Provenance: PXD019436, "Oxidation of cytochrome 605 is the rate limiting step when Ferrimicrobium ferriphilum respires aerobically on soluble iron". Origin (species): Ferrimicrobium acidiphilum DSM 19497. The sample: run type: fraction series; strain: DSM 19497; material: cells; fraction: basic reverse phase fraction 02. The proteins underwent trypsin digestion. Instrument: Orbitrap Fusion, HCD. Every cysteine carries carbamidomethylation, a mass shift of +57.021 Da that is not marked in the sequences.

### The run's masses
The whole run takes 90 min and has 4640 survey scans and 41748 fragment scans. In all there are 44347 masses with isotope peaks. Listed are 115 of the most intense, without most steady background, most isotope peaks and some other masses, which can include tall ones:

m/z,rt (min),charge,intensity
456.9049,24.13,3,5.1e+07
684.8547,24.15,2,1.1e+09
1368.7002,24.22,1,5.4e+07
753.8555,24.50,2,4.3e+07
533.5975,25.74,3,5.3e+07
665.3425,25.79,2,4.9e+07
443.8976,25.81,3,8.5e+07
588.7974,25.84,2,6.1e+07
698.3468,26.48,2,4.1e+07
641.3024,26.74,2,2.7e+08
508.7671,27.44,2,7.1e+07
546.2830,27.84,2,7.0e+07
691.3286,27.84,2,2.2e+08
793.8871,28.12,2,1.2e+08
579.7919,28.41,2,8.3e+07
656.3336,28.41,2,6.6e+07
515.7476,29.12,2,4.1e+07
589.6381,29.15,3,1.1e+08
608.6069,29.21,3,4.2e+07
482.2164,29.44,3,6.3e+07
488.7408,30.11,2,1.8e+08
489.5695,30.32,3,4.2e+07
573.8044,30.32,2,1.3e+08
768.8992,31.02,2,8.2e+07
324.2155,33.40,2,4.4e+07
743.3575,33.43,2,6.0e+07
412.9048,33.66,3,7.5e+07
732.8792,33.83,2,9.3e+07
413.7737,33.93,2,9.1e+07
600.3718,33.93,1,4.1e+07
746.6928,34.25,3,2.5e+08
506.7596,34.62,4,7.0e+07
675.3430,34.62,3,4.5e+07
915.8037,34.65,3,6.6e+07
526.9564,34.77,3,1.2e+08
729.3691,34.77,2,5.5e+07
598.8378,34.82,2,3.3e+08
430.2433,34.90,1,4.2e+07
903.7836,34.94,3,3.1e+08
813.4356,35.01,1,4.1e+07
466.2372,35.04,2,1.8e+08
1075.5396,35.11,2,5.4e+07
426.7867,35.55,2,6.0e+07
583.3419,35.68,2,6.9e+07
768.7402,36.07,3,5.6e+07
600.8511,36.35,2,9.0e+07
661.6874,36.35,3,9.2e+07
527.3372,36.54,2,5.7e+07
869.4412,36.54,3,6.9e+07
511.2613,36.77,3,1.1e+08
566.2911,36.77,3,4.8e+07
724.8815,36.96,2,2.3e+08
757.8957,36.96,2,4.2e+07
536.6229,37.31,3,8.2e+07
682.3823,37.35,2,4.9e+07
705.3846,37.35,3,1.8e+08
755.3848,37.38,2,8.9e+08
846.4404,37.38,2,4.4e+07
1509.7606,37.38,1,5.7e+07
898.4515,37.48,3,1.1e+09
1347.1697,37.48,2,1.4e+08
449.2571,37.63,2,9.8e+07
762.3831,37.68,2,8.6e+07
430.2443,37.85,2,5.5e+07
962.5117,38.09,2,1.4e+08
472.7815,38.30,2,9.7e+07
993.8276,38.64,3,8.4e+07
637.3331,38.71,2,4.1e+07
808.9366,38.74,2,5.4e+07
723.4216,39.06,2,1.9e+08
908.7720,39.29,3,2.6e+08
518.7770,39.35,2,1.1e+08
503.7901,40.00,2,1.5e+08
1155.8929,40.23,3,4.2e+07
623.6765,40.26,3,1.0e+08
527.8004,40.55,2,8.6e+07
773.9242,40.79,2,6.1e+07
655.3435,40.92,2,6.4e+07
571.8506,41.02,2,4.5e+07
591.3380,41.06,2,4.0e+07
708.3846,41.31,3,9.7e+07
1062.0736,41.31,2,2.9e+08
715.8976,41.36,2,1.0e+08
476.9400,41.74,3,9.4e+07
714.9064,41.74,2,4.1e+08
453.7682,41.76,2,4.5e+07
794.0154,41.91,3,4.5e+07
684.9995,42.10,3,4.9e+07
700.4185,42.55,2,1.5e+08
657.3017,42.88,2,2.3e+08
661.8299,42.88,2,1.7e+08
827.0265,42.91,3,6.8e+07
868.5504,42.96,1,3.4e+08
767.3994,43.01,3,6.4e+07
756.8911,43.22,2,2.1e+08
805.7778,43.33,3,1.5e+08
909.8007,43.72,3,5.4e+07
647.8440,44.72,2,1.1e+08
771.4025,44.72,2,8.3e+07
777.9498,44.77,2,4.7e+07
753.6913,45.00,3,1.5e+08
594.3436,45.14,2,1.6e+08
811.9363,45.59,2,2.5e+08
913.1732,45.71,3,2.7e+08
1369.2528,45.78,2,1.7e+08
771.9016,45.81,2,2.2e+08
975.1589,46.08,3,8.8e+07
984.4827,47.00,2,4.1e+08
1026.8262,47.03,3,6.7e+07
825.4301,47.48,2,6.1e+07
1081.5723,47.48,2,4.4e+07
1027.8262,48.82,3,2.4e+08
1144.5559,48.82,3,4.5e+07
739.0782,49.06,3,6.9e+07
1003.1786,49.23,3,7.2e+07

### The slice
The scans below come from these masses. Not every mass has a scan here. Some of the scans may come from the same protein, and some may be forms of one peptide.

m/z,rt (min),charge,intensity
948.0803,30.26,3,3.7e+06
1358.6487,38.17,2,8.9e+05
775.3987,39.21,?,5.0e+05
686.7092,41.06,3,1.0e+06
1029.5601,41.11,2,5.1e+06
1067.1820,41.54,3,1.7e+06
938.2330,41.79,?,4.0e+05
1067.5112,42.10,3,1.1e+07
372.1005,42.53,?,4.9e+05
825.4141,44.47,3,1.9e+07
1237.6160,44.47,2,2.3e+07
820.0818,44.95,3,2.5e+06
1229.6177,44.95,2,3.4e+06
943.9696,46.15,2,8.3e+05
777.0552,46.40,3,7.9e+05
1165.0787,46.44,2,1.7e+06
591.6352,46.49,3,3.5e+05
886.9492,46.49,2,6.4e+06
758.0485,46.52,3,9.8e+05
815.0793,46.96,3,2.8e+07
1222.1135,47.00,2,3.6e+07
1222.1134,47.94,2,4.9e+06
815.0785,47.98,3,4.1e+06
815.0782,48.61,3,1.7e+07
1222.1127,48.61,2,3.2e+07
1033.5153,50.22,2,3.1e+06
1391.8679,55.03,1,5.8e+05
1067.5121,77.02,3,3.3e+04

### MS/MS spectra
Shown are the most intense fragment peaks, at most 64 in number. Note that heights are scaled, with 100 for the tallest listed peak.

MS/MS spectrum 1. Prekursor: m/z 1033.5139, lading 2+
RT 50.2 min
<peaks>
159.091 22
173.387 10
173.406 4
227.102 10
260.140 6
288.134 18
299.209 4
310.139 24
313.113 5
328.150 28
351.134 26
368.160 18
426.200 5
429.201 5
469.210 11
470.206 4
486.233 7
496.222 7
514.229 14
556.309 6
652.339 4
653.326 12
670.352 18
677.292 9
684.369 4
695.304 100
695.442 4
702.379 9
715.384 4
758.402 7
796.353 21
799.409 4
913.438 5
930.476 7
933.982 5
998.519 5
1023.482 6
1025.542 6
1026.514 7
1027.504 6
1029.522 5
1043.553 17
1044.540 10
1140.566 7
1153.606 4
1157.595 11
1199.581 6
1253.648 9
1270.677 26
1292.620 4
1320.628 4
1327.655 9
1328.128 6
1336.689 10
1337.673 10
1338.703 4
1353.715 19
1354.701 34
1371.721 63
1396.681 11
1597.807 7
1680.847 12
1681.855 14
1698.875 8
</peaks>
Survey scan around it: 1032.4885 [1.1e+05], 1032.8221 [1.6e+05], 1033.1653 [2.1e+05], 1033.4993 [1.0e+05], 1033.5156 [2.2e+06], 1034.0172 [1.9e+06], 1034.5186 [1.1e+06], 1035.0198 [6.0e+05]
Interpreted peaks: 159.09 is Imm-W; 227.10 is PE internal; 260.14 is TW-CO internal; 288.13 is TW internal; 310.14 is TPE-H2O internal; 328.15 is TPE internal; 368.16 is y2; 429.20 is TPET internal; 469.21 is y3; 514.23 is PETW internal; 556.31 is b6; 652.34 is b7-H2O; 653.33 is b7-NH3; 670.35 is b7; 677.29 is y5-H2O; 695.30 is y5; 702.38 is PYLNLT internal; 796.35 is y6; 913.44 is b9-NH3; 930.48 is b9; 1023.48 is y8; 1025.54 is b10-H2O; 1026.51 is b10-NH3; 1043.55 is b10; 1140.57 is b11-NH3; 1157.60 is b11; 1253.65 is b12-NH3; 1270.68 is b12; 1353.72 is b13-H2O; 1354.70 is b13-NH3; 1371.72 is b13; 1396.68 is y11; 1597.81 is b15; 1680.85 is b16-H2O; 1681.86 is b16-NH3; 1698.88 is b16
Peptide matches:
1. LGGVTQNPYLNLTPETWY (prob. 0.99)

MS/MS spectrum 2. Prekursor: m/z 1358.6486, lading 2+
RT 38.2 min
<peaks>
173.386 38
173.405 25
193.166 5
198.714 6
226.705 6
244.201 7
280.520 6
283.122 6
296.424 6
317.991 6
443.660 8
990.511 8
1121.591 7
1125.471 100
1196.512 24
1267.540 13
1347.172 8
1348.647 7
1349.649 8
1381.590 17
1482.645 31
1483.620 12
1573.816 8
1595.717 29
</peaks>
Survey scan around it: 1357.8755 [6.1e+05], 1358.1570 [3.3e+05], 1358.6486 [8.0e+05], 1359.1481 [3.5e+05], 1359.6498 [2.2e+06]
Interpreted peaks: 1121.59 is b11; 1125.47 is y10; 1196.51 is y11; 1267.54 is y12; 1349.65 is p-H2O^2+; 1381.59 is y13; 1482.65 is y14; 1573.82 is b16-H2O; 1595.72 is y15
Peptide matches:
1. ITLSSASFNTVITNAAPCTSSQASCK (prob. 0.60)

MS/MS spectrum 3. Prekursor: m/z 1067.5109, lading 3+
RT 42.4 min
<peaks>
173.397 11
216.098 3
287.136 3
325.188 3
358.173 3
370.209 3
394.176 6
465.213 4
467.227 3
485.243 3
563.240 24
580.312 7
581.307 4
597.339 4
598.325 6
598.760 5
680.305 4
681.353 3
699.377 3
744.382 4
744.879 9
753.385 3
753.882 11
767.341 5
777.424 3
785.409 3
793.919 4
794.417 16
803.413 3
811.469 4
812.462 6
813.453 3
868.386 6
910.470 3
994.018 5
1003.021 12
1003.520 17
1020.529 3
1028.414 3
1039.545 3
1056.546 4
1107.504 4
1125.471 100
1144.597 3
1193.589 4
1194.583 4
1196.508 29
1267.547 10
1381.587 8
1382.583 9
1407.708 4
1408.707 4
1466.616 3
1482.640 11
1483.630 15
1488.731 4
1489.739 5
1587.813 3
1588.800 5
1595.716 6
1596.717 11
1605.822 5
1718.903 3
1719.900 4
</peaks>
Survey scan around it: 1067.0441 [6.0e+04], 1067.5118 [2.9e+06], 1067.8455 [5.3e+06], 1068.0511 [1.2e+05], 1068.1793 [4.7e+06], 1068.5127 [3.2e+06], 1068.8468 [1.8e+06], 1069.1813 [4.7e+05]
Interpreted peaks: 216.10 is NT internal; 287.14 is TNA internal; 358.17 is TNAA internal; 370.21 is b4; 394.18 is y3; 465.21 is y4; 467.23 is b5-H2O; 485.24 is b5; 563.24 is y10^2+; 580.31 is b6-H2O; 598.33 is b6; 598.76 is y11^2+; 680.31 is y6; 681.35 is b7-H2O; 699.38 is b7; 767.34 is y7; 812.46 is b8; 868.39 is y8; 1028.41 is y9; 1039.55 is b11-H2O; 1125.47 is y10; 1144.60 is b12; 1196.51 is y11; 1267.55 is y12; 1381.59 is y13; 1382.58 is y13 iso1; 1482.64 is y14; 1488.73 is b15-H2O; 1489.74 is b15-NH3; 1587.81 is b16-H2O; 1588.80 is b16-NH3; 1595.72 is y15; 1596.72 is y15 iso1; 1605.82 is b16; 1718.90 is b17; 1719.90 is b17 iso1
Peptide matches:
1. QAGIN[+0.9840]ITLSSASFNTVITNAAPCTSSQASCK (prob. 0.70)
2. Q[+0.9840]AGINITLSSASFNTVITNAAPCTSSQASCK (prob. 0.20)

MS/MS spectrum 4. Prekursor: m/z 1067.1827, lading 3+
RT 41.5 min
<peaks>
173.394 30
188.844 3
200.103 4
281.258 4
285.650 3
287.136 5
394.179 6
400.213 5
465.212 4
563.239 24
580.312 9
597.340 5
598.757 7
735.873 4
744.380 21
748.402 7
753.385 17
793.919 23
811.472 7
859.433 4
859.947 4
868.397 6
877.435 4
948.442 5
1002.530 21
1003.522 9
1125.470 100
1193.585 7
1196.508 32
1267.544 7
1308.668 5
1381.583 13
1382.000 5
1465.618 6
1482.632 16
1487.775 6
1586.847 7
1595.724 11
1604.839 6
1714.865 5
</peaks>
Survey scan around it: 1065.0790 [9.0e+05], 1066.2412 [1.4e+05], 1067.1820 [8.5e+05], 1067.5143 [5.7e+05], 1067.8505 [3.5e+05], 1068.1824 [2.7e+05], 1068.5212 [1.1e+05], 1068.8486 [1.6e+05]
Interpreted peaks: 200.10 is b2; 287.14 is TNA internal; 394.18 is y3; 465.21 is y4; 563.24 is y10^2+; 580.31 is b6-NH3; 597.34 is b6; 598.76 is y11^2+; 811.47 is b8; 868.40 is y8; 1125.47 is y10; 1196.51 is y11; 1267.54 is y12; 1381.58 is y13; 1465.62 is y14-NH3; 1482.63 is y14; 1487.78 is b15-H2O; 1586.85 is b16-H2O; 1595.72 is y15; 1604.84 is b16
Peptide matches:
1. QAGINITLSSASFNTVITNAAPCTSSQASCK (prob. 0.90)

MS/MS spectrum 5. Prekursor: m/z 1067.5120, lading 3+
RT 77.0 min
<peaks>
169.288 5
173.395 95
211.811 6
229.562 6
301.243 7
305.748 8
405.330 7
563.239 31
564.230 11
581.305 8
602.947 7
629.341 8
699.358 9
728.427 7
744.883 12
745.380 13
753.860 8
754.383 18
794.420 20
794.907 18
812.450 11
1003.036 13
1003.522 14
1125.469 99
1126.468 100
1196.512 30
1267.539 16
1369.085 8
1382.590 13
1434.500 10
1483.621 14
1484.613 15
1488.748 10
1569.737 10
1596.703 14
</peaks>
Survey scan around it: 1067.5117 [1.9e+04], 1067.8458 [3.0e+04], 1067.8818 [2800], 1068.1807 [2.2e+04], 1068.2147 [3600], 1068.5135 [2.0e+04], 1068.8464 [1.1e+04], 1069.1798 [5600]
Against scan 4, this peptide measures about 0.99 Da heavier. The peaks in common include that scan's y10, y10^2+, y11 and y12. Moved by the same mass: scan 4's y14 to 1483.62, y15 to 1596.70.
Interpreted peaks: 563.24 is y10^2+; 1125.47 is y10; 1126.47 is y10 iso1; 1196.51 is y11; 1267.54 is y12; 1483.62 is y14; 1484.61 is y14 iso1; 1488.75 is b15-NH3; 1596.70 is y15
Peptide matches:
1. QAGINITLSSASFNTVITN[+0.9840]AAPCTSSQASCK (prob. 0.60)

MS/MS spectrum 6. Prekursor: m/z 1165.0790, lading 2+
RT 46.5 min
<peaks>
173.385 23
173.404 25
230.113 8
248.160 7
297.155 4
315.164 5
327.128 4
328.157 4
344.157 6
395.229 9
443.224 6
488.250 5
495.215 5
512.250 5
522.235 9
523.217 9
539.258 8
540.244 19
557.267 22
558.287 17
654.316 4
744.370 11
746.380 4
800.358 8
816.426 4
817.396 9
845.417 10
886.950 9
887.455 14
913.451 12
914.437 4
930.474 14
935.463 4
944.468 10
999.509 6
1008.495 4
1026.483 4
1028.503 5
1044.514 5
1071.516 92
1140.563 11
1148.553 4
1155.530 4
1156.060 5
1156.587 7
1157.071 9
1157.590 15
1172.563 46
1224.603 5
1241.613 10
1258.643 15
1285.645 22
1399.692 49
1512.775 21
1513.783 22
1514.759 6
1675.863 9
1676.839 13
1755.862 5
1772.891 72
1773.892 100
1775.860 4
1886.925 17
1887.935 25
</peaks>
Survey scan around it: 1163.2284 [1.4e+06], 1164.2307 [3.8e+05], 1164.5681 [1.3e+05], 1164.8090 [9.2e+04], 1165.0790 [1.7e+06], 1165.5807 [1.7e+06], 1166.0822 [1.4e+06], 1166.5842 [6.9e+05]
Interpreted peaks: 230.11 is TQ internal; 248.16 is y2; 297.16 is b4-H2O; 315.16 is b4; 344.16 is TQN internal; 395.23 is y3; 443.22 is b5; 488.25 is NPYL internal; 539.26 is b6-H2O; 540.24 is b6-NH3; 557.27 is b6; 558.29 is y4; 654.32 is b7; 744.37 is y5; 800.36 is b8-NH3; 845.42 is y6; 886.95 is y14^2+; 887.46 is y14^2+ iso1; 913.45 is b9-NH3; 930.47 is b9; 935.46 is y15-NH3^2+; 1044.51 is b10; 1071.52 is y8; 1140.56 is b11-NH3; 1155.53 is y9-NH3; 1156.06 is p-H2O^2+; 1157.59 is b11; 1172.56 is y9; 1241.61 is b12-NH3; 1258.64 is b12; 1285.65 is y10; 1399.69 is y11; 1512.78 is y12; 1513.78 is y12 iso1; 1755.86 is y14-NH3; 1772.89 is y14; 1773.89 is y14 iso1; 1886.93 is y15; 1887.94 is y15 iso1
Peptide matches:
1. GGVTQNPYLNLTPETWYFTK (prob. 0.99)

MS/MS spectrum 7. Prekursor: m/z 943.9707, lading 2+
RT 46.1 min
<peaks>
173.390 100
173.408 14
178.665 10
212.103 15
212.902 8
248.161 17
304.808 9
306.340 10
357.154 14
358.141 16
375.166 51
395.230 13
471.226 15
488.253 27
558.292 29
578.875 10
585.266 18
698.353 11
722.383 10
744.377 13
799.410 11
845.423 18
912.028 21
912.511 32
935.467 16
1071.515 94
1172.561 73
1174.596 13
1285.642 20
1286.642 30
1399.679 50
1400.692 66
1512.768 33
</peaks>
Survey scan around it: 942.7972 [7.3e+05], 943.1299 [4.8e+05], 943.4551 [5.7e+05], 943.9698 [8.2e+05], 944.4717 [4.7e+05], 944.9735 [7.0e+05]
Against scan 6, this peptide measures about 442.22 Da lighter. Recurring here: scan 6's y4, y5, y6, y8, y9, y10, y11 and y12. Shifted by that mass: scan 6's b7 to 212.10 (b2 here), b9 to 488.25 (b4 here).
Interpreted peaks: 212.10 is b2; 248.16 is y2; 357.15 is b3-H2O; 358.14 is b3-NH3; 375.17 is b3; 395.23 is y3; 471.23 is b4-NH3; 488.25 is b4; 558.29 is y4; 585.27 is b5-NH3; 698.35 is b6-NH3; 744.38 is y5; 845.42 is y6; 935.47 is p-NH3^2+; 1071.52 is y8; 1172.56 is y9; 1285.64 is y10; 1286.64 is y10 iso1; 1399.68 is y11; 1400.69 is y11 iso1; 1512.77 is y12
Peptide matches:
1. NPYLNLTPETWYFTK (prob. 0.99)

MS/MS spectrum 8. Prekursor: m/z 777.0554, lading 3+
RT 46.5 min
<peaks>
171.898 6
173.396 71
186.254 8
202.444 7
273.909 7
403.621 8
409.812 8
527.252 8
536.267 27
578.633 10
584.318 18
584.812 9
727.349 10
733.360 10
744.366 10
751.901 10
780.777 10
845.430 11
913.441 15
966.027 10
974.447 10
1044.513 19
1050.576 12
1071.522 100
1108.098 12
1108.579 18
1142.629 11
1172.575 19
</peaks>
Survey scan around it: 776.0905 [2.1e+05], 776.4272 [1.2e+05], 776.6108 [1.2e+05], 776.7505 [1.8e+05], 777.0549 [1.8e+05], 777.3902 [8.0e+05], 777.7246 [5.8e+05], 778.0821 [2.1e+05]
Same neutral mass as scan 6, at another charge and at about the same time. Recurring here: scan 6's b10, y5, y6, y8 and y9.
Interpreted peaks: 527.25 is y8-H2O^2+; 536.27 is y8^2+; 727.35 is y5-NH3; 744.37 is y5; 845.43 is y6; 913.44 is b9-NH3; 974.45 is y7; 1044.51 is b10; 1071.52 is y8; 1172.58 is y9
Peptide matches:
1. GGVTQNPYLNLTPETWYFTK (prob. 0.90)

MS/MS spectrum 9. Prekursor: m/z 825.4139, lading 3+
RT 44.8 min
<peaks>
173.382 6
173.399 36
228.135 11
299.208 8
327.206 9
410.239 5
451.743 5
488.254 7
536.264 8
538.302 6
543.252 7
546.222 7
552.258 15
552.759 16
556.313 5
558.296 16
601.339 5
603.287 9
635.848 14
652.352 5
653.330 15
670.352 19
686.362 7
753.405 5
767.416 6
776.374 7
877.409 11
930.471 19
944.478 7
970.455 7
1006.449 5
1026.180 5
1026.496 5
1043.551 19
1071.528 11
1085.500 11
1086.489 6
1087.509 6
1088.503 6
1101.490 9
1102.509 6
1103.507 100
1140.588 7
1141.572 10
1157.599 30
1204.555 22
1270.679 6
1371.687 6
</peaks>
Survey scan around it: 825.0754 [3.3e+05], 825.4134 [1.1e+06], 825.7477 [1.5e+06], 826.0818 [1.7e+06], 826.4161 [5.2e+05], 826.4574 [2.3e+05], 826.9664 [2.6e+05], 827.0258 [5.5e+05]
Against scan 1, this peptide measures about 408.21 Da heavier. The peaks in common include that scan's b6, b7, b9, b10, b11 and b12. Shifted by that mass: scan 1's y2 to 776.37 (y5 here), y3 to 877.41 (y6 here), y5 to 1103.51 (y8 here), y6 to 1204.56 (y9 here).
Interpreted peaks: 228.14 is b3; 299.21 is a4; 327.21 is b4; 410.24 is b5-H2O; 488.25 is NPYL internal; 538.30 is b6-H2O; 543.25 is y8-H2O^2+; 546.22 is PETW[+31.9898] internal; 552.26 is y8^2+; 552.76 is y8^2+ iso1; 556.31 is b6; 558.30 is y4; 601.34 is PYLNL internal; 652.35 is b7-H2O; 653.33 is b7-NH3; 670.35 is b7; 767.42 is b8; 776.37 is y5; 877.41 is y6; 930.47 is b9; 1006.45 is y7; 1043.55 is b10; 1085.50 is y8-H2O; 1086.49 is y8-NH3; 1103.51 is y8; 1140.59 is b11-NH3; 1157.60 is b11; 1204.56 is y9; 1270.68 is b12
Peptide matches:
1. LGGVTQNPYLNLTPETW[+31.9898]YFTK (prob. 0.90)

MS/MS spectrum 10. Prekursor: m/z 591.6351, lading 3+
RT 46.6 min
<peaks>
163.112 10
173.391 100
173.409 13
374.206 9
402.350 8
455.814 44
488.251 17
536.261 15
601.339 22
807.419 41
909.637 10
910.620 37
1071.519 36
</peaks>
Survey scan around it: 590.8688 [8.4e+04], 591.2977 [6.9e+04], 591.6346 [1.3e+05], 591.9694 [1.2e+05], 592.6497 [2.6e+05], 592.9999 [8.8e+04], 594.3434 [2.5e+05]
Against scan 6, the neutral mass is about 556.26 Da lighter. Shared peaks include scan 6's y8. Shifted by that mass: that scan's b9 to 374.21 (b3 here), b10 to 488.25 (b4 here), b11 to 601.34 (b5 here).
Interpreted peaks: 374.21 is b3; 488.25 is b4; 536.26 is y8^2+; 601.34 is b5; 1071.52 is y8
Peptide matches:
1. PYLNLTPETWYFTK (prob. 0.90)

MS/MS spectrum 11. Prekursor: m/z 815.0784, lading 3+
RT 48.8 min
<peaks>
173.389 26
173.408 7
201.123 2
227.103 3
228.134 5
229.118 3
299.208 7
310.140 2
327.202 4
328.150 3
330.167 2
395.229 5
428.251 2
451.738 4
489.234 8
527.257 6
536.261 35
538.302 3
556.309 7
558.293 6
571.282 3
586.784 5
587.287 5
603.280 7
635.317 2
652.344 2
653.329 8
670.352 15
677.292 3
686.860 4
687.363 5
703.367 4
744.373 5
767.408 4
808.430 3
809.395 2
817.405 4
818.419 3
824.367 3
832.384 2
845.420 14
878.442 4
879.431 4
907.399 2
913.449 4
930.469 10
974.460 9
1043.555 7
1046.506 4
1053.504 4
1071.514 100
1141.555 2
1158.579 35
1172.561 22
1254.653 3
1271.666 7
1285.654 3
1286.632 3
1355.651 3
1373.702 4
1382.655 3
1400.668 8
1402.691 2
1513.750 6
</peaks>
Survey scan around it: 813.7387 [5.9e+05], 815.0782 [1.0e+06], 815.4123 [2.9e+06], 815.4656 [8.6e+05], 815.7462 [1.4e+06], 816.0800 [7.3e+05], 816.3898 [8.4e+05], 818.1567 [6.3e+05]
Compared with scan 9, this peptide measures about 31.01 Da lighter. Recurring here: scan 9's b3, b4, b6, b7, b8, b9, b10 and y4.
Interpreted peaks: 201.12 is VT internal; 227.10 is PE internal; 228.13 is b3; 229.12 is LN[+0.9840] internal; 299.21 is a4; 310.14 is TPE-H2O internal; 327.20 is b4; 328.15 is TPE internal; 330.17 is N[+0.9840]LT internal; 395.23 is y3; 428.25 is b5; 489.23 is PYLN[+0.9840] internal; 527.26 is y8-H2O^2+; 536.26 is y8^2+; 538.30 is b6-H2O; 556.31 is b6; 558.29 is y4; 586.78 is y9^2+; 587.29 is y9^2+ iso1; 652.34 is b7-H2O; 653.33 is b7-NH3; 670.35 is b7; 677.29 is PETWY internal; 703.37 is PYLN[+0.9840]LT internal; 744.37 is y5; 767.41 is b8; 809.40 is p-NH3^3+; 824.37 is PETWYF internal; 845.42 is y6; 878.44 is y14-H2O^2+; 913.45 is b9-NH3; 930.47 is b9; 974.46 is y7; 1043.56 is b10; 1053.50 is y8-H2O; 1071.51 is y8; 1141.56 is b11-NH3; 1158.58 is b11; 1172.56 is y9; 1271.67 is b12; 1285.65 is y10; 1382.66 is y11-H2O; 1400.67 is y11; 1513.75 is y12
Peptide matches:
1. LGGVTQNPYLN[+0.9840]LTPETWYFTK (prob. 0.99)

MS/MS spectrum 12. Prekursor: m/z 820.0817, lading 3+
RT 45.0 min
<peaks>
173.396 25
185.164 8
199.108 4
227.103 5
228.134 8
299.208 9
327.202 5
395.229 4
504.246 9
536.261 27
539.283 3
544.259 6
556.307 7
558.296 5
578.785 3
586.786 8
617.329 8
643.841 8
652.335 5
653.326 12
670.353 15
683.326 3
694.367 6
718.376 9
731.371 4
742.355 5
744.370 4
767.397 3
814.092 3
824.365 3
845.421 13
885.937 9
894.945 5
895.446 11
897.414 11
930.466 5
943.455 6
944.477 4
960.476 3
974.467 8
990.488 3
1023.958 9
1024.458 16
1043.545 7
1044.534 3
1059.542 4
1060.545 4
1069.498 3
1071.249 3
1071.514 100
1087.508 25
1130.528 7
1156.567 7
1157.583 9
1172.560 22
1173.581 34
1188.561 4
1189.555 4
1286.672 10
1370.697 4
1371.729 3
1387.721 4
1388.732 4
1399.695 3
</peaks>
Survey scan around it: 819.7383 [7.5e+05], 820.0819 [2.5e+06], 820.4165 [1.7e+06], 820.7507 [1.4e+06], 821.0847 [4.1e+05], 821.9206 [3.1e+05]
Interpreted peaks: none
Peptide matches: unidentified

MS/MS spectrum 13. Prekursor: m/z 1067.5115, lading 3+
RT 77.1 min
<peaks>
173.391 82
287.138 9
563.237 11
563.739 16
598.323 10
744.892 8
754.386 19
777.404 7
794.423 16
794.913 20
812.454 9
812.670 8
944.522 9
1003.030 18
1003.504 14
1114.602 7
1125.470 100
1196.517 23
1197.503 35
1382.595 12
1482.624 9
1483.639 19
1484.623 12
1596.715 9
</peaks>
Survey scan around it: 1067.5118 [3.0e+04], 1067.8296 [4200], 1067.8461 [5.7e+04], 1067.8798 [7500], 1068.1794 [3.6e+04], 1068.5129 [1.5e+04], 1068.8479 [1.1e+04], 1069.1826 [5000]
Interpreted peaks: 287.14 is SQA internal; 563.24 is y10^2+; 1125.47 is y10; 1196.52 is y11; 1382.60 is y13; 1483.64 is y14; 1596.72 is y15
Peptide matches:
1. QAGINITLSSASFNTVITN[+0.9840]AAPCTSSQASCK (prob. 0.50)

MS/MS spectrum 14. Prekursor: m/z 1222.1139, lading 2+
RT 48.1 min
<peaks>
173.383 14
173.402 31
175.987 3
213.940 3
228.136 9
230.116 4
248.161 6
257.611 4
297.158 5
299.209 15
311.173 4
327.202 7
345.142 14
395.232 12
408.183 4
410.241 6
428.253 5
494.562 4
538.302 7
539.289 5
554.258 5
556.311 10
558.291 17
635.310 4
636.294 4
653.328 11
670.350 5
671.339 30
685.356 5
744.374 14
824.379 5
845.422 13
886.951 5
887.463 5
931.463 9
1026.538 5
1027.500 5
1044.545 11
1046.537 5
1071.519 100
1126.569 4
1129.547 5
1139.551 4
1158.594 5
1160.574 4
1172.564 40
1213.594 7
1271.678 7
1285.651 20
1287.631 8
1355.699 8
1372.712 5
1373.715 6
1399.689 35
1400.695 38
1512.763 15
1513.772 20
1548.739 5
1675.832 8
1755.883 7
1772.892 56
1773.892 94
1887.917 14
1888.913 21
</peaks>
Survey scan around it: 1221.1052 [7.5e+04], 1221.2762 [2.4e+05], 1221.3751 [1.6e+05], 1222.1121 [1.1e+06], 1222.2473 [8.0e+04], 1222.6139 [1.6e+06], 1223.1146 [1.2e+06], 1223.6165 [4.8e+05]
Same neutral mass as scan 11, at another charge. A modification may sit on another residue here, which would move the fragments between the two sites. Recurring here: that scan's b12, y3, y4, y5, y6, y8, y9 and y10.
Interpreted peaks: 228.14 is b3; 230.12 is TQ internal; 248.16 is y2; 299.21 is a4; 327.20 is b4; 345.14 is TQN[+0.9840] internal; 395.23 is y3; 410.24 is b5-H2O; 428.25 is b5; 538.30 is b6-H2O; 539.29 is b6-NH3; 556.31 is b6; 558.29 is y4; 653.33 is b7-H2O; 671.34 is b7; 744.37 is y5; 845.42 is y6; 886.95 is y14^2+; 931.46 is b9; 1026.54 is b10-H2O; 1027.50 is b10-NH3; 1044.55 is b10; 1071.52 is y8; 1158.59 is b11; 1172.56 is y9; 1213.59 is p-NH3^2+; 1271.68 is b12; 1285.65 is y10; 1355.70 is b13-NH3; 1372.71 is b13; 1373.72 is b13 iso1; 1399.69 is y11; 1400.70 is y11 iso1; 1512.76 is y12; 1513.77 is y12 iso1; 1675.83 is y13; 1755.88 is y14-NH3; 1772.89 is y14; 1773.89 is y14 iso1; 1887.92 is y15; 1888.91 is y15 iso1
Peptide matches:
1. LGGVTQN[+0.9840]PYLNLTPETWYFTK (prob. 0.99)

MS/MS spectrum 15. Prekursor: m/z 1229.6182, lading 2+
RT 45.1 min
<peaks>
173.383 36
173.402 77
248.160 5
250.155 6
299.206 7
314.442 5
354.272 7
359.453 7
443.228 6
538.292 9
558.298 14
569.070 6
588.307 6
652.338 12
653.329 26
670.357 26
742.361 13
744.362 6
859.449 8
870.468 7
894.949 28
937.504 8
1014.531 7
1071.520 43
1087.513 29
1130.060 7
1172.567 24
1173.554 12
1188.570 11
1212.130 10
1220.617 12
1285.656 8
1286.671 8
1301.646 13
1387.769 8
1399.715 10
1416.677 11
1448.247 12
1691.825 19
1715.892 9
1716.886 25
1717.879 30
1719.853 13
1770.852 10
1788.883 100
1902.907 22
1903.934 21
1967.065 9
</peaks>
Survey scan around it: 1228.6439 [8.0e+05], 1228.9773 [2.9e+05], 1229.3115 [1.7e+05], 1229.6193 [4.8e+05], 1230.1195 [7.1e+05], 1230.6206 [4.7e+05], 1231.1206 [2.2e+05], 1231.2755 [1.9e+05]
Interpreted peaks: 248.16 is y2; 443.23 is VTQN internal; 538.29 is b6-H2O; 558.30 is y4; 652.34 is b7-H2O; 653.33 is b7-NH3; 670.36 is b7; 744.36 is y5; 894.95 is y14^2+; 1071.52 is y8; 1172.57 is y9; 1220.62 is p-H2O^2+; 1285.66 is y10; 1286.67 is b12; 1399.72 is y11; 1770.85 is y14-H2O; 1788.88 is y14; 1902.91 is y15
Peptide matches:
1. LGGVTQNP[+15.9949]YLNLTPETWYFTK (prob. 0.35)

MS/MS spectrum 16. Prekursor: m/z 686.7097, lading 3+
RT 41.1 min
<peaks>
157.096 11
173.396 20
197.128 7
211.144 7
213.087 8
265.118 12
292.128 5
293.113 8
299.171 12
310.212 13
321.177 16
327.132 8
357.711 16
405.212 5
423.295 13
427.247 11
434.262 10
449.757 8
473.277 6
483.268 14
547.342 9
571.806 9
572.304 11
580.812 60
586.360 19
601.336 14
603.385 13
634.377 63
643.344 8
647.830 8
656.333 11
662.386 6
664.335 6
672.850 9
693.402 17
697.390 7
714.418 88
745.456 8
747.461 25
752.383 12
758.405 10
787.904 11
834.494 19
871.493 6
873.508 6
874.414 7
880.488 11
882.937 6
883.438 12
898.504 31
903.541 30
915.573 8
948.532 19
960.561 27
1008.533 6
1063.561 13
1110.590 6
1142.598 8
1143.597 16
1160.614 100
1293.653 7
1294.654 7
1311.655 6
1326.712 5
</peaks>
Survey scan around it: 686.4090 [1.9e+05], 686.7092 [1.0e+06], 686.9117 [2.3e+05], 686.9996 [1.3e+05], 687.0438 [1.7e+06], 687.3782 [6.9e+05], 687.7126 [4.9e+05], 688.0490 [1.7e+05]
Interpreted peaks: 197.13 is PV internal; 211.14 is b2; 213.09 is PD internal; 292.13 is YQ internal; 310.21 is b3; 321.18 is y3; 327.13 is PDN internal; 405.21 is IYQ internal; 423.30 is b4; 434.26 is y4; 473.28 is PVIY internal; 547.34 is y5; 571.81 is y11-H2O^2+; 572.30 is y11-NH3^2+; 580.81 is y11^2+; 586.36 is b5; 601.34 is PVIYQ internal; 634.38 is y6; 664.34 is y13-NH3^2+; 672.85 is y13^2+; 697.39 is b6-NH3; 714.42 is b6; 747.46 is y7; 834.49 is y8; 880.49 is b8-H2O; 898.50 is b8; 948.53 is y9; 1063.56 is y10; 1110.59 is b10; 1142.60 is y11-H2O; 1143.60 is y11-NH3; 1160.61 is y11; 1293.65 is b12-H2O; 1294.65 is b12-H2O iso1; 1311.66 is b12
Peptide matches:
1. LPVIYQPSPDNSISLISSK (prob. 0.90)
2. PLVIYQPSPDNSISLISSK (prob. 0.05)

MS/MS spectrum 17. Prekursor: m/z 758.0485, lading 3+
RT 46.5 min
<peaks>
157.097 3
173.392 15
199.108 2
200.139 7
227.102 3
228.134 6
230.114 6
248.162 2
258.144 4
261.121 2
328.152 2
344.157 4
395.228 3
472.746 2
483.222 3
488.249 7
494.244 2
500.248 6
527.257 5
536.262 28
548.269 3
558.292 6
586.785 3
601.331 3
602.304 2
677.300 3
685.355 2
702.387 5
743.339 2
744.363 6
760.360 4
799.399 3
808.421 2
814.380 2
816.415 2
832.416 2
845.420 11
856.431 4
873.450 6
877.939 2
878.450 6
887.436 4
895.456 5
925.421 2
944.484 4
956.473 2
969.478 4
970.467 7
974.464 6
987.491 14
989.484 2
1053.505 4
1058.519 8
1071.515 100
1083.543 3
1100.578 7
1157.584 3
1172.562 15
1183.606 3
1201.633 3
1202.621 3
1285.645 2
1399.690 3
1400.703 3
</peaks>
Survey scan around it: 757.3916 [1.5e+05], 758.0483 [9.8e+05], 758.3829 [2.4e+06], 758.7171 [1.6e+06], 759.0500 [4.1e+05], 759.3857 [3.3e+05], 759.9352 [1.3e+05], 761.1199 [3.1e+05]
Compared with scan 6, this peptide measures about 57.02 Da lighter. Recurring here: scan 6's y3, y4, y5, y6, y8, y9, y10 and y11. Shifted by that mass: that scan's b4 to 258.14 (b3 here), b6 to 500.25 (b5 here), b9 to 873.45 (b8 here), b10 to 987.49 (b9 here), b11 to 1100.58 (b10 here).
Interpreted peaks: 157.10 is b2; 199.11 is TP internal; 200.14 is LN-CO internal; 227.10 is PE internal; 228.13 is LN internal; 230.11 is TQ internal; 248.16 is y2; 258.14 is b3; 261.12 is PY internal; 328.15 is TPE internal; 344.16 is TQN internal; 395.23 is y3; 483.22 is b5-NH3; 488.25 is NPYL internal; 500.25 is b5; 527.26 is y8-H2O^2+; 536.26 is y8^2+; 558.29 is y4; 586.79 is y9^2+; 601.33 is PYLNL internal; 702.39 is PYLNLT internal; 743.34 is b7-NH3; 744.36 is y5; 760.36 is b7; 845.42 is y6; 873.45 is b8; 877.94 is y14-H2O^2+; 969.48 is b9-H2O; 970.47 is b9-NH3; 974.46 is y7; 987.49 is b9; 1053.51 is y8-H2O; 1058.52 is y17^2+; 1071.52 is y8; 1083.54 is b10-NH3; 1100.58 is b10; 1172.56 is y9; 1183.61 is b11-H2O; 1201.63 is b11; 1285.65 is y10; 1399.69 is y11; 1400.70 is y11 iso1
Peptide matches:
1. GVTQNPYLNLTPETWYFTK (prob. 0.99)

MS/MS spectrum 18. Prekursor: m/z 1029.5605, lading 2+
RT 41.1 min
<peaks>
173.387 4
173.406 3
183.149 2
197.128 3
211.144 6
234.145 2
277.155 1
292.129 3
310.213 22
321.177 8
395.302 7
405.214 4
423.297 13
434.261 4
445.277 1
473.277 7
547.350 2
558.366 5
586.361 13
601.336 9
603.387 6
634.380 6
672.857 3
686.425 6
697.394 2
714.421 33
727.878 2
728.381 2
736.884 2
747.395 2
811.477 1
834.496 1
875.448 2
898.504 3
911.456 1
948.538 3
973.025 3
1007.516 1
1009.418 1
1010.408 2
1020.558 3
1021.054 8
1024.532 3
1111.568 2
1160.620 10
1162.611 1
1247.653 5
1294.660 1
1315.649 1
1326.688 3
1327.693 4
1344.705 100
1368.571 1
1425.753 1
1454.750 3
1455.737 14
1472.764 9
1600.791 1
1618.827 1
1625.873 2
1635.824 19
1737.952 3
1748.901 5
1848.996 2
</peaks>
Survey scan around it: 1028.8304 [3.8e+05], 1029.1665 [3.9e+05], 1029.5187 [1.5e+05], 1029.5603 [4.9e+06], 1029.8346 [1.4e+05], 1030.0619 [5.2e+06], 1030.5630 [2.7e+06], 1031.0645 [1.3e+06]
The same neutral mass as scan 16, at another charge and at about the same time. Recurring here: that scan's y3, y4, y5, y6, y8, y9, y11 and y13^2+.
Interpreted peaks: 183.15 is a2; 197.13 is PV internal; 211.14 is b2; 234.15 is y2; 277.16 is IY internal; 292.13 is YQ internal; 310.21 is b3; 321.18 is y3; 395.30 is a4; 405.21 is IYQ internal; 423.30 is b4; 434.26 is y4; 473.28 is PVIY internal; 547.35 is y5; 558.37 is a5; 586.36 is b5; 601.34 is PVIYQ internal; 634.38 is y6; 672.86 is y13^2+; 686.43 is a6; 697.39 is b6-NH3; 714.42 is b6; 727.88 is y14-H2O^2+; 728.38 is y14-H2O^2+ iso1; 736.88 is y14^2+; 811.48 is b7; 834.50 is y8; 898.50 is b8; 948.54 is y9; 973.03 is y18^2+; 1020.56 is p-H2O^2+; 1021.05 is p-NH3^2+; 1160.62 is y11; 1247.65 is y12; 1326.69 is y13-H2O; 1327.69 is y13-H2O iso1; 1344.71 is y13; 1454.75 is y14-H2O; 1455.74 is y14-NH3; 1472.76 is y14; 1635.82 is y15; 1737.95 is b16; 1748.90 is y16
Peptide matches:
1. LPVIYQPSPDNSISLISSK (prob. 0.99)

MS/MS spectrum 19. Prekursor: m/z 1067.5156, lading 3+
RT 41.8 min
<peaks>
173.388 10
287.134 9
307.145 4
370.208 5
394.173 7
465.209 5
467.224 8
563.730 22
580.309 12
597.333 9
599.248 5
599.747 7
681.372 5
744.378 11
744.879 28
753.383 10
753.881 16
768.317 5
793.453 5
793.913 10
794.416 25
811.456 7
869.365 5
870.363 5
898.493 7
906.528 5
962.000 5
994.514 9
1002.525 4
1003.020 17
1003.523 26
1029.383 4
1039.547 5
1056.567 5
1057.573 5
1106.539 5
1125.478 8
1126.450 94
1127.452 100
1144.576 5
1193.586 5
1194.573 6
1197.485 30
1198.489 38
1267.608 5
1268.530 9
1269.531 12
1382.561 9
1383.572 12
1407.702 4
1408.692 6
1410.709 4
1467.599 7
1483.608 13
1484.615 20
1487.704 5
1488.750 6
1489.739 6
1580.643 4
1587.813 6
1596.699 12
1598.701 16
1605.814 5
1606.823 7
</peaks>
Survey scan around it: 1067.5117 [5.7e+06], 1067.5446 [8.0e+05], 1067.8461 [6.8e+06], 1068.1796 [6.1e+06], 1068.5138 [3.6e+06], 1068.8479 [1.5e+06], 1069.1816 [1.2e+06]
Compared with scan 4, this peptide measures about 1.00 Da heavier. Recurring here: scan 4's b6, b8, y3 and y4. Moved by the same mass, divided by the ion's charge: that scan's y10 to 1126.45, y10^2+ to 563.73, y11 to 1197.49, y11^2+ to 599.25, y12 to 1268.53.
Interpreted peaks: 287.13 is TNA internal; 307.15 is y2; 370.21 is b4; 394.17 is y3; 465.21 is y4; 467.22 is b5-NH3; 563.73 is y10^2+; 580.31 is b6-NH3; 597.33 is b6; 599.25 is y11^2+; 768.32 is y7; 793.45 is b8-H2O; 811.46 is b8; 869.37 is y8; 870.36 is y8 iso1; 898.49 is b9; 1029.38 is y9; 1039.55 is b11-NH3; 1056.57 is b11; 1057.57 is b11 iso1; 1126.45 is y10; 1127.45 is y10 iso1; 1197.49 is y11; 1198.49 is y11 iso1; 1268.53 is y12; 1269.53 is y12 iso1; 1382.56 is y13; 1383.57 is y13 iso1; 1483.61 is y14; 1484.62 is y14 iso1; 1488.75 is b15-NH3; 1587.81 is b16-NH3; 1596.70 is y15
Peptide matches:
1. QAGINITLSSASFNTVITNAAPCTSSQ[+0.9840]ASCK (prob. 0.95)

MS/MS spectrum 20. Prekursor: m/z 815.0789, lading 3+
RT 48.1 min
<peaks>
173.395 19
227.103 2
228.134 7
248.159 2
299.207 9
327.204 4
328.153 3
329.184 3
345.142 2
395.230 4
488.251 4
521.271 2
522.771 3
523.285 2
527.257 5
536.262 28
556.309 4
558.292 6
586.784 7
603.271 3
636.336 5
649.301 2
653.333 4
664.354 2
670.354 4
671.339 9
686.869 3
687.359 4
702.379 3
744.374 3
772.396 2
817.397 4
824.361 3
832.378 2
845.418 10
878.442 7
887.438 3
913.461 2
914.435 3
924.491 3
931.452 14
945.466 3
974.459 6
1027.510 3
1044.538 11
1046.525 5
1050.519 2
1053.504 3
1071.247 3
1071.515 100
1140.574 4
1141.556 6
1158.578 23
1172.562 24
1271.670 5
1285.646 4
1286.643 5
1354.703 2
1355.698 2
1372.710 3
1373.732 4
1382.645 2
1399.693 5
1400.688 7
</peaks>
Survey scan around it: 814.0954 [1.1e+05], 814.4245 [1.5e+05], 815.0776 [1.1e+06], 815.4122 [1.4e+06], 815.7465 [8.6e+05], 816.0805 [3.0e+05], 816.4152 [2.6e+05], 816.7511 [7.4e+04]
Same precursor as scan 11. A modification may sit on another residue here, which would move the fragments between the two sites. Shared peaks include scan 11's y5, y6, y7, y8, y8^2+, y9, y9^2+ and y10.
Interpreted peaks: 227.10 is PE internal; 228.13 is b3; 248.16 is y2; 299.21 is a4; 327.20 is b4; 328.15 is TPE internal; 329.18 is VTQ internal; 345.14 is TQN[+0.9840] internal; 395.23 is y3; 488.25 is PYLN internal; 527.26 is y8-H2O^2+; 536.26 is y8^2+; 556.31 is b6; 558.29 is y4; 586.78 is y9^2+; 671.34 is b7; 702.38 is PYLNLT internal; 744.37 is y5; 824.36 is PETWYF internal; 845.42 is y6; 878.44 is y14-NH3^2+; 931.45 is b9; 974.46 is y7; 1027.51 is b10-NH3; 1044.54 is b10; 1053.50 is y8-H2O; 1071.52 is y8; 1140.57 is b11-H2O; 1141.56 is b11-NH3; 1158.58 is b11; 1172.56 is y9; 1271.67 is b12; 1285.65 is y10; 1286.64 is y10 iso1; 1354.70 is b13-H2O; 1355.70 is b13-H2O iso1; 1372.71 is b13; 1399.69 is y11; 1400.69 is y11 iso1
Peptide matches:
1. LGGVTQN[+0.9840]PYLNLTPETWYFTK (prob. 0.65)

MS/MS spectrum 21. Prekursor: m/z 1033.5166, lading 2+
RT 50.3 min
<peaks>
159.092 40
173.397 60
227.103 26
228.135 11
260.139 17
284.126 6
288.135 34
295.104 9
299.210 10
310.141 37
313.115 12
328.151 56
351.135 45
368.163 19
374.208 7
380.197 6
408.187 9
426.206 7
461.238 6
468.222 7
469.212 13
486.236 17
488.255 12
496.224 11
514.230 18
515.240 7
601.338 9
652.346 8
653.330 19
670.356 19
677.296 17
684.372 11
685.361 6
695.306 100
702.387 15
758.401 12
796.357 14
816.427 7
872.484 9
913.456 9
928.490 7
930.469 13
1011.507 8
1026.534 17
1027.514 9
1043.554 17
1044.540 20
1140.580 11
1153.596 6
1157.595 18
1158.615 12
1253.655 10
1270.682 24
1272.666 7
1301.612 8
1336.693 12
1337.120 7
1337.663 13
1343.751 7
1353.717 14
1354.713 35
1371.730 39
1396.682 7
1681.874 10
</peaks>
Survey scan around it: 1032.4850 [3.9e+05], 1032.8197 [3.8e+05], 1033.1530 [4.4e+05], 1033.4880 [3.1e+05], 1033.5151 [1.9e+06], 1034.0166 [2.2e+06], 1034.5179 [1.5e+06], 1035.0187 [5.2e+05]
Same precursor as scan 1 and at about the same time. The peaks in common include scan 1's b11, b12, b13, y2, y3, y5, y6 and y11.
Interpreted peaks: 159.09 is Imm-W; 227.10 is PE internal; 228.14 is b3; 260.14 is TW-CO internal; 288.14 is TW internal; 310.14 is TPE-H2O internal; 328.15 is TPE internal; 368.16 is y2; 374.21 is PYL internal; 469.21 is y3; 488.26 is NPYL internal; 514.23 is PETW internal; 601.34 is PYLNL internal; 652.35 is b7-H2O; 653.33 is b7-NH3; 670.36 is b7; 677.30 is y5-H2O; 695.31 is y5; 702.39 is PYLNLT internal; 796.36 is y6; 930.47 is b9; 1026.53 is b10-NH3; 1043.55 is b10; 1140.58 is b11-NH3; 1157.60 is b11; 1253.66 is b12-NH3; 1270.68 is b12; 1353.72 is b13-H2O; 1354.71 is b13-NH3; 1371.73 is b13; 1396.68 is y11
Peptide matches:
1. LGGVTQNPYLNLTPETWY (prob. 0.99)

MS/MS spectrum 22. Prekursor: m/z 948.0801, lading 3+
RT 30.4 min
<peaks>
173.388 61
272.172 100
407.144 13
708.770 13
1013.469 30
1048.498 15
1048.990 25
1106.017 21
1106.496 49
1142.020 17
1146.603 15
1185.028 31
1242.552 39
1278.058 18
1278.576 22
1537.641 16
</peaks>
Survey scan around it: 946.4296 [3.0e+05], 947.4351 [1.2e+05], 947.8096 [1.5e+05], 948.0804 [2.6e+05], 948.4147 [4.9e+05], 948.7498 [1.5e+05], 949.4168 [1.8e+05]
Interpreted peaks: 272.17 is y2; 1048.50 is y20^2+; 1048.99 is y20^2+ iso1; 1106.02 is y21^2+; 1185.03 is b24^2+; 1242.55 is y24^2+; 1278.06 is y25^2+
Peptide matches:
1. GTEADSADASEGYALSGESDLRGESDPR (prob. 0.60)

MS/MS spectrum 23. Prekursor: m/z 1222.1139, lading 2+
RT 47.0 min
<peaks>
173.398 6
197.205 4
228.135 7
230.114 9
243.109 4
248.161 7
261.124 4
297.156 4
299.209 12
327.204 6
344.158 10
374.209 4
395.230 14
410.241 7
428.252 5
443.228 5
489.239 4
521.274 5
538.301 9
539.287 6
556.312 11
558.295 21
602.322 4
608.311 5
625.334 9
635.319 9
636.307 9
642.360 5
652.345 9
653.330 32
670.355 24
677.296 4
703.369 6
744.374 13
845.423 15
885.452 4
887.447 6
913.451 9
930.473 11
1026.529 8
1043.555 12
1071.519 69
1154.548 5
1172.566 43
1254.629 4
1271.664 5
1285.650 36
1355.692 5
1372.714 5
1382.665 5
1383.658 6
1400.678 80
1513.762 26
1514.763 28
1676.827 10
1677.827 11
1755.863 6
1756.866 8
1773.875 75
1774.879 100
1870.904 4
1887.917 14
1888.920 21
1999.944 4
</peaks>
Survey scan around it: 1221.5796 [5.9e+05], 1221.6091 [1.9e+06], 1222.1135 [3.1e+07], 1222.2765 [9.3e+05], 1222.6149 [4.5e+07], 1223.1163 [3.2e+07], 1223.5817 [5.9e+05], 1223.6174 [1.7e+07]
Same precursor as scan 14. A modification may sit on another residue here, which would move the fragments between the two sites. The peaks in common include that scan's y3, y4, y5, y6, y8, y9, y10 and y15.
Interpreted peaks: 228.14 is b3; 230.11 is TQ internal; 243.11 is QN internal; 248.16 is y2; 261.12 is PY internal; 299.21 is a4; 327.20 is b4; 344.16 is TQN internal; 374.21 is PYL internal; 395.23 is y3; 410.24 is b5-H2O; 428.25 is b5; 443.23 is VTQN internal; 489.24 is PYLN[+0.9840] internal; 538.30 is b6-H2O; 539.29 is b6-NH3; 556.31 is b6; 558.30 is y4; 602.32 is PYLN[+0.9840]L internal; 642.36 is a7; 652.35 is b7-H2O; 653.33 is b7-NH3; 670.36 is b7; 677.30 is PETWY internal; 703.37 is PYLN[+0.9840]LT internal; 744.37 is y5; 845.42 is y6; 887.45 is y14^2+; 913.45 is b9-NH3; 930.47 is b9; 1026.53 is b10-NH3; 1043.56 is b10; 1071.52 is y8; 1154.55 is y9-H2O; 1172.57 is y9; 1271.66 is b12; 1285.65 is y10; 1355.69 is b13-NH3; 1372.71 is b13; 1382.67 is y11-H2O; 1383.66 is y11-NH3; 1400.68 is y11; 1513.76 is y12; 1514.76 is y12 iso1; 1676.83 is y13; 1677.83 is y13 iso1; 1755.86 is y14-H2O; 1756.87 is y14-NH3; 1773.88 is y14; 1774.88 is y14 iso1; 1870.90 is y15-NH3; 1887.92 is y15; 1888.92 is y15 iso1
Peptide matches:
1. LGGVTQNPYLN[+0.9840]LTPETWYFTK (prob. 0.98)

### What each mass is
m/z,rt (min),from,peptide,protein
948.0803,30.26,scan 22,GTEADSADASEGYALSGESDLRGESDPR (uncertain),"divIVA, if the peptide is right"
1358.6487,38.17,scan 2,ITLSSASFNTVITNAAPCTSSQASCK (uncertain),"oppA, if the peptide is right"
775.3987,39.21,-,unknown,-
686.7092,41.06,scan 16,LPVIYQPSPDNSISLISSK,oppA
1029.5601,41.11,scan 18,LPVIYQPSPDNSISLISSK,oppA
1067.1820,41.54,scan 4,QAGINITLSSASFNTVITNAAPCTSSQASCK,oppA
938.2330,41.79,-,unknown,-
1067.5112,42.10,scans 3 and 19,QAGINITLSSASFNTVITNAAPCTSSQ[+0.9840]ASCK,oppA
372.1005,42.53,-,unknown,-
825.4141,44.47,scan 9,LGGVTQNPYLNLTPETW[+31.9898]YFTK,oppA
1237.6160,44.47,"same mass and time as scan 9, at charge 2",LGGVTQNPYLNLTPETW[+31.9898]YFTK,oppA
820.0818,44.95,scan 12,unknown,-
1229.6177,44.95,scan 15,LGGVTQNP[+15.9949]YLNLTPETWYFTK (only a guess),"oppA, if the peptide is right"
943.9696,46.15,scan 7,NPYLNLTPETWYFTK,oppA
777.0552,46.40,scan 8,GGVTQNPYLNLTPETWYFTK,oppA
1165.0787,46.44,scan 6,GGVTQNPYLNLTPETWYFTK,oppA
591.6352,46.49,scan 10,PYLNLTPETWYFTK,oppA
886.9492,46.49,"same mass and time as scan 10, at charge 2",PYLNLTPETWYFTK,oppA
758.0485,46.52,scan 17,GVTQNPYLNLTPETWYFTK,oppA
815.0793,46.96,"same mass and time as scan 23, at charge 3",LGGVTQNPYLN[+0.9840]LTPETWYFTK,oppA
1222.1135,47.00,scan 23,LGGVTQNPYLN[+0.9840]LTPETWYFTK,oppA
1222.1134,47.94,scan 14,LGGVTQN[+0.9840]PYLNLTPETWYFTK,oppA
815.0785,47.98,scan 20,LGGVTQN[+0.9840]PYLNLTPETWYFTK (uncertain),"oppA, if the peptide is right"
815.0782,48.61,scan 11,LGGVTQNPYLN[+0.9840]LTPETWYFTK,oppA
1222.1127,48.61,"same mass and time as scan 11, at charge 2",LGGVTQNPYLN[+0.9840]LTPETWYFTK,oppA
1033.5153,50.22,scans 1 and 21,LGGVTQNPYLNLTPETWY,oppA
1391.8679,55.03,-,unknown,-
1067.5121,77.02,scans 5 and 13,QAGINITLSSASFNTVITN[+0.9840]AAPCTSSQASCK (uncertain),"oppA, if the peptide is right"

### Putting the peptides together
- Scans 1, 3, 4, 6, 7, 8, 9, 10, 11, 14, 16, 17, 18, 19, 21 and 23: 8 peptides of Periplasmic oligopeptide-binding protein (oppA, A0A0D8FXN5). These scans cover residues 489-519 and 587-626 of its 626 residues. Scans 2, 5, 13, 15 and 20 may belong here too.